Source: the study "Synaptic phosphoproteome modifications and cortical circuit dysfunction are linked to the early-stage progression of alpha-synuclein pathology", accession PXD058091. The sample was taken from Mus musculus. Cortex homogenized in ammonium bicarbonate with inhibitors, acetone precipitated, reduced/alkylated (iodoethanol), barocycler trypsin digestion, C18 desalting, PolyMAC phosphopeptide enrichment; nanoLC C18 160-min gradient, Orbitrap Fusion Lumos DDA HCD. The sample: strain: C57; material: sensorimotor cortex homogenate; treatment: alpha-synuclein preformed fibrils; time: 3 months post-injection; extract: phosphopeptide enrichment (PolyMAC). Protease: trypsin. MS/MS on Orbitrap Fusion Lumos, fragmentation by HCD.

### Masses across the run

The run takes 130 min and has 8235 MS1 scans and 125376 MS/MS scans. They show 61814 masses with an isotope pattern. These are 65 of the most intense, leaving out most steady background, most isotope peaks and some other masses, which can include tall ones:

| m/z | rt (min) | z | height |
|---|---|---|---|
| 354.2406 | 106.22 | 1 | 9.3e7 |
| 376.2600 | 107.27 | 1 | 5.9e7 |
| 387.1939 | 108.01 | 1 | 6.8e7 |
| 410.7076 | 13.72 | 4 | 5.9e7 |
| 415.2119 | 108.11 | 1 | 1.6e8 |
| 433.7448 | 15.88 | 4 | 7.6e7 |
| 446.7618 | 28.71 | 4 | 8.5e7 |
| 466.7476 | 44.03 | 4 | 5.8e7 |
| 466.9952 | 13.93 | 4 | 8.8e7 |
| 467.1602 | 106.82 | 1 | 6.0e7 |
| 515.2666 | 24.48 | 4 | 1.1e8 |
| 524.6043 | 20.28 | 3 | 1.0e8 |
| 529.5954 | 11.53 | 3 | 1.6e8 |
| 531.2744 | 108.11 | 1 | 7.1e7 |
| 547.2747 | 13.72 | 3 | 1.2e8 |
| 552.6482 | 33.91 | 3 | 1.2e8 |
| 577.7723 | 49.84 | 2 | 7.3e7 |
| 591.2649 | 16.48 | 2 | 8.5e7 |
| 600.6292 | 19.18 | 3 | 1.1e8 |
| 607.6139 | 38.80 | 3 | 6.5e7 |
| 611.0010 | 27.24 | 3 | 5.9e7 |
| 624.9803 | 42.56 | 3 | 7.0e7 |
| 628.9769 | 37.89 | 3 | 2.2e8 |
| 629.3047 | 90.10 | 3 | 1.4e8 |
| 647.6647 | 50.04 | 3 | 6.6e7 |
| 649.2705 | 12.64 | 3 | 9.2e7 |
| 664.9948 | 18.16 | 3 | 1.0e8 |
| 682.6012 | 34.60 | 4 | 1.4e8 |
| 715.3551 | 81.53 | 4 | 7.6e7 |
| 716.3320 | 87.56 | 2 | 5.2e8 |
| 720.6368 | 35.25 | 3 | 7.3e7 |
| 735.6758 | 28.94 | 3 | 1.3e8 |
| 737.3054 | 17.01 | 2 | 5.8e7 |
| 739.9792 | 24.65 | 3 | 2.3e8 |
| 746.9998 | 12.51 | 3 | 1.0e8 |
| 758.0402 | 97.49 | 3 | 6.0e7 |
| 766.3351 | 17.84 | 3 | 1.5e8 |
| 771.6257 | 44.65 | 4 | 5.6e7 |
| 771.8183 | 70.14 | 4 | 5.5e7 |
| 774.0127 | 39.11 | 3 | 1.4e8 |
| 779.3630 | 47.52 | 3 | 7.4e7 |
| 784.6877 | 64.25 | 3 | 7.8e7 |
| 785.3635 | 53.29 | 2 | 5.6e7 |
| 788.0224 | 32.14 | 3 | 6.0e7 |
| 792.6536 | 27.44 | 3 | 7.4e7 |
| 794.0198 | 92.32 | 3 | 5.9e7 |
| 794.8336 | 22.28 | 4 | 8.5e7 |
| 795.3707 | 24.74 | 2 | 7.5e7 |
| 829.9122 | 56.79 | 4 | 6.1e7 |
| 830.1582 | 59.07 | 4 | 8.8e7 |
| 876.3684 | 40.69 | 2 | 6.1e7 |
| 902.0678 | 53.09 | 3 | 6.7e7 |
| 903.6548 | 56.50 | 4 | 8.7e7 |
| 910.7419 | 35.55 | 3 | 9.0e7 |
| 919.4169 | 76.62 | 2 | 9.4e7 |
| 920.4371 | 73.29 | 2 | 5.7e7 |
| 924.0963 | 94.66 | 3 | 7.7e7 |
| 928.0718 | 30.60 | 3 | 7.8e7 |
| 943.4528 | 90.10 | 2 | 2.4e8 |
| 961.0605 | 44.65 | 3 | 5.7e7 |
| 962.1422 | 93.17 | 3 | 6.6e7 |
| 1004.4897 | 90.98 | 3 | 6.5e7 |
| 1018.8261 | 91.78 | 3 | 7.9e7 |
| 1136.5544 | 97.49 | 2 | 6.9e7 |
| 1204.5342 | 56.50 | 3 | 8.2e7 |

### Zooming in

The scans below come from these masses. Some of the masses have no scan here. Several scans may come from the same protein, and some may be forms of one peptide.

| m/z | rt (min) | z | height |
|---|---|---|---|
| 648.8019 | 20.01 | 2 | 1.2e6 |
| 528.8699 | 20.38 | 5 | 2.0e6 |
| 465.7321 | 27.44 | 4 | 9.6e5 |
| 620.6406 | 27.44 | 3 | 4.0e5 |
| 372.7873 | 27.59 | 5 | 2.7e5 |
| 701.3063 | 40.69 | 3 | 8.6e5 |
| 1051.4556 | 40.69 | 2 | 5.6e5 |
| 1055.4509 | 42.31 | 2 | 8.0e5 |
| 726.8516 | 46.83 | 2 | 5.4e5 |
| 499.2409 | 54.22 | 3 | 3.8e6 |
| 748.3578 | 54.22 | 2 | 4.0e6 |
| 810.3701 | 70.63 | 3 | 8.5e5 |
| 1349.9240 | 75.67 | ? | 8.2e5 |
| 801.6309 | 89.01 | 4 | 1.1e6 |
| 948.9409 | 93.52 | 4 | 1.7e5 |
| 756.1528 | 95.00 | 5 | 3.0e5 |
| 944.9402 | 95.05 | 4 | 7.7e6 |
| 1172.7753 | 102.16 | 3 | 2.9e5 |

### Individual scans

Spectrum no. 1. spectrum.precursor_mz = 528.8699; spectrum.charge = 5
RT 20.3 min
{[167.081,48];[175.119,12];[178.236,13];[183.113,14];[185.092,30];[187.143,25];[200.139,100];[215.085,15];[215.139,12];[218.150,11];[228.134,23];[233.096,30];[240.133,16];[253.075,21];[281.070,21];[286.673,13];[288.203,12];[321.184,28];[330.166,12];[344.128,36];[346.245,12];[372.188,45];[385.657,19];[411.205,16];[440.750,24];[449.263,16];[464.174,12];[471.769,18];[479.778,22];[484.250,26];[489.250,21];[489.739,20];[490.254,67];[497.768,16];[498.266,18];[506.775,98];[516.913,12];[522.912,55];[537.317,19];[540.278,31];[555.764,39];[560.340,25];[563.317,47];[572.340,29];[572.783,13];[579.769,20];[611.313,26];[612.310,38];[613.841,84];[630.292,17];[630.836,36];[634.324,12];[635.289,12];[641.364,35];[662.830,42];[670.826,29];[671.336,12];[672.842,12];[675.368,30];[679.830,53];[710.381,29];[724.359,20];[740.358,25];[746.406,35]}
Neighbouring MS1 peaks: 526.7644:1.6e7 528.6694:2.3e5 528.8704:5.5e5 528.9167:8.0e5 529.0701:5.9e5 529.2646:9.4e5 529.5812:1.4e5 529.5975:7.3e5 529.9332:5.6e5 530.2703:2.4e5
Annotated peaks: nothing assigned
Top hit: no reliable match

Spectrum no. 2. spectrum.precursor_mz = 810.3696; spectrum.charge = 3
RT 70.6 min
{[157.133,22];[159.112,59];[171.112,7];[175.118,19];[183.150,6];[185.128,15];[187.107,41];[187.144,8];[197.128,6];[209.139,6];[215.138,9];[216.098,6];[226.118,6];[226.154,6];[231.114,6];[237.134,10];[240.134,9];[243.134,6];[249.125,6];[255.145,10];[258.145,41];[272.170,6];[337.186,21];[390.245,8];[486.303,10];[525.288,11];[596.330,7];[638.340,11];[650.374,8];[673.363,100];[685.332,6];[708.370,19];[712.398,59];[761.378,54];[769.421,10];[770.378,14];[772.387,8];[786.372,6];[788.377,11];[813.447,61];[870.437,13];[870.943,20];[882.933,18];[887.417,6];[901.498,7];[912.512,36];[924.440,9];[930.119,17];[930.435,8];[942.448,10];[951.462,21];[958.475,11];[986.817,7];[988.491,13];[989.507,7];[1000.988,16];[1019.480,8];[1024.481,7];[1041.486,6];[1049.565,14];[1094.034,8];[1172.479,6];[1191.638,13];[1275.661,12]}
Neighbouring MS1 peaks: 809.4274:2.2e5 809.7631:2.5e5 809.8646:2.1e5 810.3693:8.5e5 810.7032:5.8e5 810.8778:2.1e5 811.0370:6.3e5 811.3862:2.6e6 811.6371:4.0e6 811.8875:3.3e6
Annotated peaks: 157.133 a2, 175.118 y1, 185.128 b2, 337.186 y6++, 390.245 y3, 673.363 y6, 685.332 y13-H3PO4++, 770.378 y7-H2O, 772.387 b7-H2O, 788.377 y7, 988.491 y9
Top hit: ALFTLEDGDS(+79.97)PSQSLDPGESKR
Probability correct: 0.55
Competing matches: ALFTLEDGDSPS(+79.97)QSLDPGESKR (confidence 0.20); ALFT(+79.97)LEDGDSPSQSLDPGESKR (confidence 0.10)

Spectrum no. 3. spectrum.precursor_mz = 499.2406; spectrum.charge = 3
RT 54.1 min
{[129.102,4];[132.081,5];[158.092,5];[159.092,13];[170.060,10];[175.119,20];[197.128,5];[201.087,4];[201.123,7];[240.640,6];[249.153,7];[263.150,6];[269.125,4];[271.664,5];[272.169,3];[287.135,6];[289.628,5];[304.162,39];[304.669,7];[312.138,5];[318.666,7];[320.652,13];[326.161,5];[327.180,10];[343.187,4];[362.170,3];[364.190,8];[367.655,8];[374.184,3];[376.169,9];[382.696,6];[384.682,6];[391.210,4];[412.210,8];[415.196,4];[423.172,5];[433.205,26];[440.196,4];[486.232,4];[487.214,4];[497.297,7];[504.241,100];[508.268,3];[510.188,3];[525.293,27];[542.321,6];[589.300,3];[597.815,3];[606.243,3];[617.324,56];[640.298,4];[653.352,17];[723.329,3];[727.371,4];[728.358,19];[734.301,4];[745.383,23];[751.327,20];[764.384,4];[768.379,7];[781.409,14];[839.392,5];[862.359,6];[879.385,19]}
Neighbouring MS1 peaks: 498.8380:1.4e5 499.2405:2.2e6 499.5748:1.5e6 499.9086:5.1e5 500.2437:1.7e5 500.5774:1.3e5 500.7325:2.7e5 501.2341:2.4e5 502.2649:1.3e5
Annotated peaks: 158.092 y1-NH3, 159.092 imm. W, 175.119 y1, 201.087 internal AE, 263.150 b4-H3PO4++, 287.135 y2-NH3, 304.162 y2, 312.138 b4++, 326.161 b2-NH3, 327.180 b5-H3PO4++, 343.187 b2, 364.190 y6-H2O++, 367.655 b5-NH3++, 376.169 b5++, 391.210 b6-H3PO4++, 412.210 b3-H3PO4, 415.196 y3-H2O, 433.205 y3, 440.196 b6++, 486.232 y4-H2O, 487.214 y4-NH3, 504.241 y4, 510.188 b3, 525.293 b4-H3PO4, 606.243 b4-NH3, 617.324 y5, 653.352 b5-H3PO4, 723.329 a5, 727.371 y6-H2O, 728.358 y6-NH3, 734.301 b5-NH3, 745.383 y6, 751.327 b5, 781.409 b6-H3PO4, 862.359 b6-NH3, 879.385 b6
Top hit: WRS(+79.97)LQQLAEER
Probability correct: 0.99
Competing matches: nothing close

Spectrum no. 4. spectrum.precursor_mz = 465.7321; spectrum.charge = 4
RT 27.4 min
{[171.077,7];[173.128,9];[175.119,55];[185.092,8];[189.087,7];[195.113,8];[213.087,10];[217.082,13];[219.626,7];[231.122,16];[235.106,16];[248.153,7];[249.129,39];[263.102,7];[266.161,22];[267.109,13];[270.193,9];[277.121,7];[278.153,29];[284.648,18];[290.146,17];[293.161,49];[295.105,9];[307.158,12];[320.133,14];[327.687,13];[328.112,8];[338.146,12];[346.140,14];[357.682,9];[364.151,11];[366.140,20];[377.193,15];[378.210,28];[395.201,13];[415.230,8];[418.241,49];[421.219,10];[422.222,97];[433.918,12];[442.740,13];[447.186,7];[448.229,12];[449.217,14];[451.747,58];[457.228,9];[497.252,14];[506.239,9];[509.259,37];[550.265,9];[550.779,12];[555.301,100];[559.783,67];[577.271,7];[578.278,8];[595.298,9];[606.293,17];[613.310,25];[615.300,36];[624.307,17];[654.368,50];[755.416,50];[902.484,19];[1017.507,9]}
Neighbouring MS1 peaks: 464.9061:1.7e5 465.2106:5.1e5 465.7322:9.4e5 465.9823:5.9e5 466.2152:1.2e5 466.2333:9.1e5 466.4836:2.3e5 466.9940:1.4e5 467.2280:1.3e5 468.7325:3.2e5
Annotated peaks: 175.119 y1, 189.087 internal TD-CO, 217.082 internal TD, 235.106 internal DF-CO, 248.153 b2-H2O, 263.102 internal DF, 266.161 b2, 267.109 internal HE, 277.121 internal FE, 278.153 y4++, 290.146 y2, 307.158 b5++, 320.133 internal HEA-H2O, 327.687 y5++, 338.146 internal HEA, 346.140 internal TDF-H2O, 364.151 internal TDF, 377.193 b3-H2O, 378.210 y6++, 395.201 b3, 418.241 y3, 442.740 y7-H2O++, 448.229 b4-H2O, 449.217 b4-NH3, 451.747 y7++, 509.259 y8++, 550.779 y9-H2O++, 555.301 y4, 559.783 y9++, 595.298 b5-H2O, 613.310 b5, 615.300 y10-H2O++, 624.307 y10++, 654.368 y5, 755.416 y6, 902.484 y7, 1017.507 y8
Top hit: KHEAFETDFTVHKDR
Probability correct: 0.99
Competing matches: nothing close

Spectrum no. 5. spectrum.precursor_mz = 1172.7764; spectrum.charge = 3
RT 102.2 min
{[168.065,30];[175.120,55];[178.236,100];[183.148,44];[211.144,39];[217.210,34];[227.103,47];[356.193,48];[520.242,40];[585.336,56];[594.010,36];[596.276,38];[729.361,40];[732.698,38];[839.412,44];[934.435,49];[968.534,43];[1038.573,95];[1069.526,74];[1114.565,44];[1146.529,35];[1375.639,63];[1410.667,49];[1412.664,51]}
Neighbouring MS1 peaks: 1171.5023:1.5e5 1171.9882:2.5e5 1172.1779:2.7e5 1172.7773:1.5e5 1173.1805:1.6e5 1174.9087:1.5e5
Annotated peaks: nothing assigned
Top hit: unknown

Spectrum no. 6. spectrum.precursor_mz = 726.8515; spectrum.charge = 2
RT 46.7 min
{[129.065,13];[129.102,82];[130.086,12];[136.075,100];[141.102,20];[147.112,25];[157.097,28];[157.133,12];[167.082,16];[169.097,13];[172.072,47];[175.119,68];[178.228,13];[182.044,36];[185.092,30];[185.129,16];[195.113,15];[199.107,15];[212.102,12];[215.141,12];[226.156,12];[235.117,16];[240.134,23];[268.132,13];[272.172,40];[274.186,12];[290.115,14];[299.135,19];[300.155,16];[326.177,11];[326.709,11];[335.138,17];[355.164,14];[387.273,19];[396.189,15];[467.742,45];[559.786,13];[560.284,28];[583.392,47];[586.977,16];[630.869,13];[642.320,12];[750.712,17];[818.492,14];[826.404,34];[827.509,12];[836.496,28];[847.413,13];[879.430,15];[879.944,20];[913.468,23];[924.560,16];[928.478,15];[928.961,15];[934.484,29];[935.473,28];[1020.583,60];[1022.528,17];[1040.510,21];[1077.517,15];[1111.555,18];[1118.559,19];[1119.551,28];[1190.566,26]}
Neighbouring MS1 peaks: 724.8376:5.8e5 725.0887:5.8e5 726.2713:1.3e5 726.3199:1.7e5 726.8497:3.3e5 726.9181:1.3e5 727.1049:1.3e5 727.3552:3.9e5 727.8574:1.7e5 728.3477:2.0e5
Annotated peaks: 136.075 imm. Y, 172.072 b2, 175.119 y1, 274.186 y2, 326.709 y6-H3PO4++, 335.138 b3, 387.273 y3, 467.742 y8++, 559.786 y10++, 583.392 y5, 836.496 y8-H3PO4, 934.484 y8, 1020.583 y10-H3PO4, 1118.559 y10
Top hit: GNYPSPSS(+79.97)PVIVR
Probability correct: 0.95
Competing matches: nothing close

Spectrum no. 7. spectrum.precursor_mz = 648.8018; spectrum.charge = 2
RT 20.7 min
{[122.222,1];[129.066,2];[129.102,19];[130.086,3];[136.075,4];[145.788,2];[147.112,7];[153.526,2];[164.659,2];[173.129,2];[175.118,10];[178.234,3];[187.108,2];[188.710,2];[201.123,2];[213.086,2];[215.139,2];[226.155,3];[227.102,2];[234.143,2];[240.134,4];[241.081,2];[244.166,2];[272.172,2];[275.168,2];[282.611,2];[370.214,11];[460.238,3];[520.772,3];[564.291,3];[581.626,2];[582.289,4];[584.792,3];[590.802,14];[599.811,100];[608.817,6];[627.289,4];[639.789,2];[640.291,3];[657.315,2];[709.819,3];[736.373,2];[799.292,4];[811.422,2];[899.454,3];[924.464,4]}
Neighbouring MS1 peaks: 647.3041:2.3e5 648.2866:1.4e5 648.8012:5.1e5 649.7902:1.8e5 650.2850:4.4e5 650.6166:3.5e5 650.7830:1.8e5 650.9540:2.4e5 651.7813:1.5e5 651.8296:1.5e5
Annotated peaks: nothing assigned
Top hit: not identified

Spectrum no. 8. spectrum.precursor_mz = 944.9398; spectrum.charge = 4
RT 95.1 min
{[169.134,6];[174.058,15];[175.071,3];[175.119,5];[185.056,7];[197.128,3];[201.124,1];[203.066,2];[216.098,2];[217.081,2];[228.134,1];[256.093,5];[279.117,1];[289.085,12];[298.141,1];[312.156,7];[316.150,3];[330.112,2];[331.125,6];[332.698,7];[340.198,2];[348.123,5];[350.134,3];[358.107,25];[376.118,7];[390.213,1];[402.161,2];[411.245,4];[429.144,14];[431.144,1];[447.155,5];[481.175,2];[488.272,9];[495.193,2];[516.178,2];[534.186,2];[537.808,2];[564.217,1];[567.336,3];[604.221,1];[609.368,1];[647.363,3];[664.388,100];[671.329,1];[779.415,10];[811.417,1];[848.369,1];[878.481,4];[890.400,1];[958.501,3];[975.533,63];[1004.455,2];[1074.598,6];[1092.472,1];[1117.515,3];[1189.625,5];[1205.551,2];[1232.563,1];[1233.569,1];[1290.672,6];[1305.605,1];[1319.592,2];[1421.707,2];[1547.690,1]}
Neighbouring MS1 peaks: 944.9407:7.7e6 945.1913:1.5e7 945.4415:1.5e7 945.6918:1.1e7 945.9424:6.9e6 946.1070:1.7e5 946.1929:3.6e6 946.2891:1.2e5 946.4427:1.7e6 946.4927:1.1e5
Annotated peaks: 169.134 internal VP-CO, 174.058 b1, 175.071 internal DS-CO, 175.119 y1, 185.056 internal DS-H2O, 197.128 internal VP, 201.124 internal LS, 203.066 internal DS, 216.098 internal SQ, 217.081 internal TD, 228.134 internal IN, 279.117 internal FM, 289.085 b2, 298.141 internal LSD-H2O, 312.156 internal DVP, 316.150 internal LSD, 331.125 internal SQD, 332.698 y6++, 340.198 internal PNK, 348.123 a3, 350.134 internal SDF, 358.107 b3-H2O, 376.118 b3, 390.213 y7++, 402.161 internal ASQD, 411.245 y3, 429.144 b4-H2O, 447.155 b4, 481.175 internal SDFM, 488.272 y9++, 495.193 internal DFMT, 516.178 b5-H2O, 534.186 b5, 537.808 y10++, 567.336 y5, 609.368 internal PNKGVL, 647.363 y6-NH3, 664.388 y6, 779.415 y7, 878.481 y8, 958.501 y9-NH3, 975.533 y9, 1074.598 y10, 1189.625 y11, 1290.672 y12, 1421.707 y13
Top hit: (+42.01)-MDSASQDINLNS(+79.97)PNKGVLSDFMTDVPVDPGVVHR
Probability correct: 0.65
Competing matches: (+42.01)-MDSASQDINLNSPNKGVLS(+79.97)DFMTDVPVDPGVVHR (confidence 0.20)

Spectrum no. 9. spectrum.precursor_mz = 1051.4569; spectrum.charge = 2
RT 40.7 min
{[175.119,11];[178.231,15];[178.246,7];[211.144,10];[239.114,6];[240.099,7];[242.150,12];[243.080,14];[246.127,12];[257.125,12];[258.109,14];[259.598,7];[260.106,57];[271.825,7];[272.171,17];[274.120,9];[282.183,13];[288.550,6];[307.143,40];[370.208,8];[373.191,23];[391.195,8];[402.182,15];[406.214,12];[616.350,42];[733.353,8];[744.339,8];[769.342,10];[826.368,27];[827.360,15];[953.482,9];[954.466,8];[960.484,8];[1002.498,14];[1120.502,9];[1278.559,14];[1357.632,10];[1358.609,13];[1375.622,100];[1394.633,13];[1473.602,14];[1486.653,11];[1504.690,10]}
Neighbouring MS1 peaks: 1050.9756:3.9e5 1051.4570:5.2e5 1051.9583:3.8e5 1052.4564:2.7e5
Annotated peaks: 175.119 y1, 260.106 b2, 370.208 internal LQQ, 373.191 b3, 391.195 y3, 402.182 internal C(+57.02)LQ, 769.342 y7, 826.368 y8, 1120.502 y11-H3PO4, 1375.622 y14-H3PO4, 1473.602 y14
Top hit: VC(+57.02)LQQPSAS(+79.97)PQGGSSFESR
Probability correct: 0.98
Competing matches: nothing close

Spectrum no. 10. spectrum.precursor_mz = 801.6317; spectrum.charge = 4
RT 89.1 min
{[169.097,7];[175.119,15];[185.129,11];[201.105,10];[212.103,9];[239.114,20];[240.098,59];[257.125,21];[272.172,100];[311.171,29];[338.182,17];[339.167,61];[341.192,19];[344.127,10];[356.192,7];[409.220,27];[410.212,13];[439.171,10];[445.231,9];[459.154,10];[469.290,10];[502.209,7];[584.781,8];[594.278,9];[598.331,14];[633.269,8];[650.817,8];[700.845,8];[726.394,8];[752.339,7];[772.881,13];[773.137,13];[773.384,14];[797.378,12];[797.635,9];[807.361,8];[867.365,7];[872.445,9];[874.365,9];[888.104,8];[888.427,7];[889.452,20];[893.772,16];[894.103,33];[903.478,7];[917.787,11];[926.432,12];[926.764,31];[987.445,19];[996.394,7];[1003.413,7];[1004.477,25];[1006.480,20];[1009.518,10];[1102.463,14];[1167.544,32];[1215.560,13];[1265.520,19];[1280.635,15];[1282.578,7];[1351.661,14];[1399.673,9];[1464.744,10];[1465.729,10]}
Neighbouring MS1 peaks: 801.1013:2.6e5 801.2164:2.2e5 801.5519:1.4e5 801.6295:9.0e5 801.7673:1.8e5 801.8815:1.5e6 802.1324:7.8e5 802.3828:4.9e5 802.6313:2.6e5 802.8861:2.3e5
Annotated peaks: 169.097 internal AP, 175.119 y1, 185.129 internal LA, 239.114 b2-H2O, 240.098 b2-NH3, 257.125 b2, 272.172 y2, 338.182 b3-H2O, 339.167 b3-NH3, 341.192 y3-H3PO4, 344.127 internal PMD, 356.192 b3, 409.220 b4-H2O, 439.171 y3, 445.231 y7-H3PO4++, 459.154 internal PMDD, 469.290 y4-H3PO4, 598.331 y5-H3PO4, 633.269 y9++, 726.394 y6-H3PO4, 752.339 b7-H2O, 797.378 precursor-NH3++++, 797.635 precursor-NH3++++ isotope, 867.365 b8-H2O, 889.452 y7-H3PO4, 903.478 y15-H3PO4++, 926.432 y23+++, 926.764 y23+++ isotope, 1004.477 y8-H3PO4, 1102.463 y8, 1167.544 y9-H3PO4, 1265.520 y9, 1280.635 y10-H3PO4, 1282.578 b12-H2O, 1351.661 y11-H3PO4, 1464.744 y12-H3PO4
Top hit: QQVAPMDDETGKELVLALYDYQEKS(+79.97)PR
Probability correct: 0.99
Competing matches: nothing close

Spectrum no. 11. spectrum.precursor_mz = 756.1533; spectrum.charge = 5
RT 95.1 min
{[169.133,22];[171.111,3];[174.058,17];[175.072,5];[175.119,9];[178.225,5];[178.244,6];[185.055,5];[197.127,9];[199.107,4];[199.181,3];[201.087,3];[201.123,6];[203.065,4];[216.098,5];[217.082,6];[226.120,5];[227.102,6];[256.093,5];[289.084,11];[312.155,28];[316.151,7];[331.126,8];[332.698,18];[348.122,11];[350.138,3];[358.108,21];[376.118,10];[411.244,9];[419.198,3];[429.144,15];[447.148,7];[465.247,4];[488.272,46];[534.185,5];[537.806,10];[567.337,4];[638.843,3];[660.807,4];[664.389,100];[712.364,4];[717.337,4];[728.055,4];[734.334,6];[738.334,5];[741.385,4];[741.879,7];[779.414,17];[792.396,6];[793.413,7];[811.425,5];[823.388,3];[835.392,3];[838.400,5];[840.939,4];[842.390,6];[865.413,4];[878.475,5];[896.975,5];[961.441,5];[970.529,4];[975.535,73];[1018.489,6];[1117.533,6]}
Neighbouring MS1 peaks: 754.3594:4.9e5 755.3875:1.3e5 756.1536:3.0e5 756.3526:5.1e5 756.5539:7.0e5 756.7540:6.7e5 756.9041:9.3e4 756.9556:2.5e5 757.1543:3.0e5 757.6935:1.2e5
Annotated peaks: 169.133 internal VP-CO, 174.058 b1, 175.072 internal DS-CO, 175.119 y1, 185.055 internal DS-H2O, 197.127 internal VP, 201.123 internal LS, 203.065 internal DS, 216.098 internal SQ, 217.082 internal TD, 289.084 b2, 312.155 internal DVP, 316.151 internal LSD, 331.126 internal SQD, 332.698 y6++, 348.122 a3, 358.108 b3-H2O, 376.118 b3, 411.244 y3, 429.144 b4-H2O, 447.148 b4, 488.272 y9++, 534.185 b5, 537.806 y10++, 567.337 y5, 664.389 y6, 779.414 y7, 878.475 y8, 975.535 y9
Top hit: (+42.01)-MDSASQDINLNS(+79.97)PNKGVLSDFMTDVPVDPGVVHR
Probability correct: 0.60
Competing matches: (+42.01)-MDSASQDINLNSPNKGVLS(+79.97)DFMTDVPVDPGVVHR (confidence 0.15); (+42.01)-MDSASQDINLNSPNKGVLSDFMT(+79.97)DVPVDPGVVHR (confidence 0.10)

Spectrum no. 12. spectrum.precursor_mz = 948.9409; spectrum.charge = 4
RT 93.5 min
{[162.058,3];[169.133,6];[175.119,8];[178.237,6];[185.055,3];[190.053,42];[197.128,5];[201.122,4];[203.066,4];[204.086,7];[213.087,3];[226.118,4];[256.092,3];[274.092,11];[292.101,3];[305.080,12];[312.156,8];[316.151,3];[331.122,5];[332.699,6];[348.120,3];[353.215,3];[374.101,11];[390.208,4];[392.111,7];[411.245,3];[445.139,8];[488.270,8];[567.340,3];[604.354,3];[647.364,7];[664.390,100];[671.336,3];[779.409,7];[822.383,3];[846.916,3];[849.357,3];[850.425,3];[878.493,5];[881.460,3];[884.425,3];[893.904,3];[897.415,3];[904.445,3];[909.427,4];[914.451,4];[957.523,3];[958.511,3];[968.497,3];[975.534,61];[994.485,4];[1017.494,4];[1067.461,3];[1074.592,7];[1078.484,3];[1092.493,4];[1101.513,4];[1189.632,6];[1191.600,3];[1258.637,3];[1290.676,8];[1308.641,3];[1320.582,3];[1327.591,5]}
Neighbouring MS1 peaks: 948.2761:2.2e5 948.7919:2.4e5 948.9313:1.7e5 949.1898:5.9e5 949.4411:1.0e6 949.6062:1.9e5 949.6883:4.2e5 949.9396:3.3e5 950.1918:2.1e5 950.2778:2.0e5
Annotated peaks: 162.058 a1, 169.133 internal VP-CO, 175.119 y1, 185.055 internal DS-H2O, 190.053 b1, 197.128 internal VP, 201.122 internal LS, 203.066 internal DS, 213.087 internal DP, 305.080 b2, 312.156 internal DVP, 316.151 internal LSD, 331.122 internal SQD, 332.699 y6++, 348.120 internal MTD, 353.215 internal PGVV, 374.101 b3-H2O, 390.208 y7++, 392.111 b3, 411.245 y3, 445.139 b4-H2O, 488.270 y9++, 567.340 y5, 647.364 y6-NH3, 664.390 y6, 779.409 y7, 878.493 y8, 957.523 y9-H2O, 958.511 y9-NH3, 975.534 y9, 1074.592 y10, 1189.632 y11, 1290.676 y12
Top hit: (+42.01)-M(+15.99)DSASQDINLNS(+79.97)PNKGVLSDFMTDVPVDPGVVHR
Probability correct: 0.60
Competing matches: (+42.01)-M(+15.99)DSASQDINLNSPNKGVLS(+79.97)DFMTDVPVDPGVVHR (confidence 0.20); (+42.01)-M(+15.99)DSAS(+79.97)QDINLNSPNKGVLSDFMTDVPVDPGVVHR (confidence 0.05)

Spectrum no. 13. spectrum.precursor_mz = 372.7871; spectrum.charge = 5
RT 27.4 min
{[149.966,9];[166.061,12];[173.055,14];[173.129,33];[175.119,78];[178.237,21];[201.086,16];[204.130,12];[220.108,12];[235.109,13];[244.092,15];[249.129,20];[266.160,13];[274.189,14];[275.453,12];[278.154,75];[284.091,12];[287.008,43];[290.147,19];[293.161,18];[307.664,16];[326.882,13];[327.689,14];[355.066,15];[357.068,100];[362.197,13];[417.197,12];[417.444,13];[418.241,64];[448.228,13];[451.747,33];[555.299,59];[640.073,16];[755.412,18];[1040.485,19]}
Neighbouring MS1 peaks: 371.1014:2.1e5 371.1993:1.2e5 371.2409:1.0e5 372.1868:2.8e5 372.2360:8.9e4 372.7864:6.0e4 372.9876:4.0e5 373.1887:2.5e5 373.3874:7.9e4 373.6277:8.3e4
The same neutral mass as scan 4, in a different charge state and at about the same time. Recurring here: that scan's y1, y2, y3, y4, y4++, y5++, y6 and y7++.
Annotated peaks: 175.119 y1, 201.086 internal EA, 266.160 b2, 278.154 y4++, 290.147 y2, 327.689 y5++, 418.241 y3, 448.228 b4-H2O, 451.747 y7++, 555.299 y4, 755.412 y6
Top hit: KHEAFETDFTVHKDR
Probability correct: 0.99
Competing matches: nothing close

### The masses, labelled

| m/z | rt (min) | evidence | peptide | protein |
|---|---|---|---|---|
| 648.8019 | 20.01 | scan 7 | unknown | - |
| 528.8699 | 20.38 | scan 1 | unknown | - |
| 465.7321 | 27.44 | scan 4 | KHEAFETDFTVHKDR | Sptan1 |
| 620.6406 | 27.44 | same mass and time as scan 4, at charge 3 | KHEAFETDFTVHKDR | Sptan1 |
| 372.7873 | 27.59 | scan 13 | KHEAFETDFTVHKDR | Sptan1 |
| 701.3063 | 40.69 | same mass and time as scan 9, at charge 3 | VC(+57.02)LQQPSAS(+79.97)PQGGSSFESR | Rps6kc1 |
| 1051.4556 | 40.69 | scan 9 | VC(+57.02)LQQPSAS(+79.97)PQGGSSFESR | Rps6kc1 |
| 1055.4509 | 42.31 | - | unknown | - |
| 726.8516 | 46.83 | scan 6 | GNYPSPSS(+79.97)PVIVR | Myo9a |
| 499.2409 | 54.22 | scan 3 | WRS(+79.97)LQQLAEER | Sptan1 |
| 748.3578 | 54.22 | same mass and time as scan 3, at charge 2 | WRS(+79.97)LQQLAEER | Sptan1 |
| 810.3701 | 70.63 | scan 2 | ALFTLEDGDS(+79.97)PSQSLDPGESKR (site uncertain) | Rps6kc1 |
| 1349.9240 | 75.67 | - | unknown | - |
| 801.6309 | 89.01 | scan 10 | QQVAPMDDETGKELVLALYDYQEKS(+79.97)PR | Sptan1 |
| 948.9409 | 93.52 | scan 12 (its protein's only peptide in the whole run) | (+42.01)-M(+15.99)DSASQDINLNS(+79.97)PNKGVLSDFMTDVPVDPGVVHR (site uncertain) | Tpd52l2 (rests on one peptide) |
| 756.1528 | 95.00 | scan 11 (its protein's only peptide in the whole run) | (+42.01)-MDSASQDINLNS(+79.97)PNKGVLSDFMTDVPVDPGVVHR (site uncertain) | Tpd52l2 (rests on one peptide) |
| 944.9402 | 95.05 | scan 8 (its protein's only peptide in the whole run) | (+42.01)-MDSASQDINLNS(+79.97)PNKGVLSDFMTDVPVDPGVVHR (site uncertain) | Tpd52l2 (rests on one peptide) |
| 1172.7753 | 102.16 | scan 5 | unknown | - |

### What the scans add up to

- Scans 2 and 9: 2 peptides of Ribosomal protein S6 kinase delta-1 (Rps6kc1, Q8BLK9). These scans cover residues 440-458 and 625-646 of its 1056 residues.
- Scans 3, 4, 10 and 13: 3 peptides of Spectrin alpha chain, non-erythrocytic 1 (Sptan1, P16546). These scans cover residues 958-984, 1215-1225 and 1911-1925 of its 2472 residues.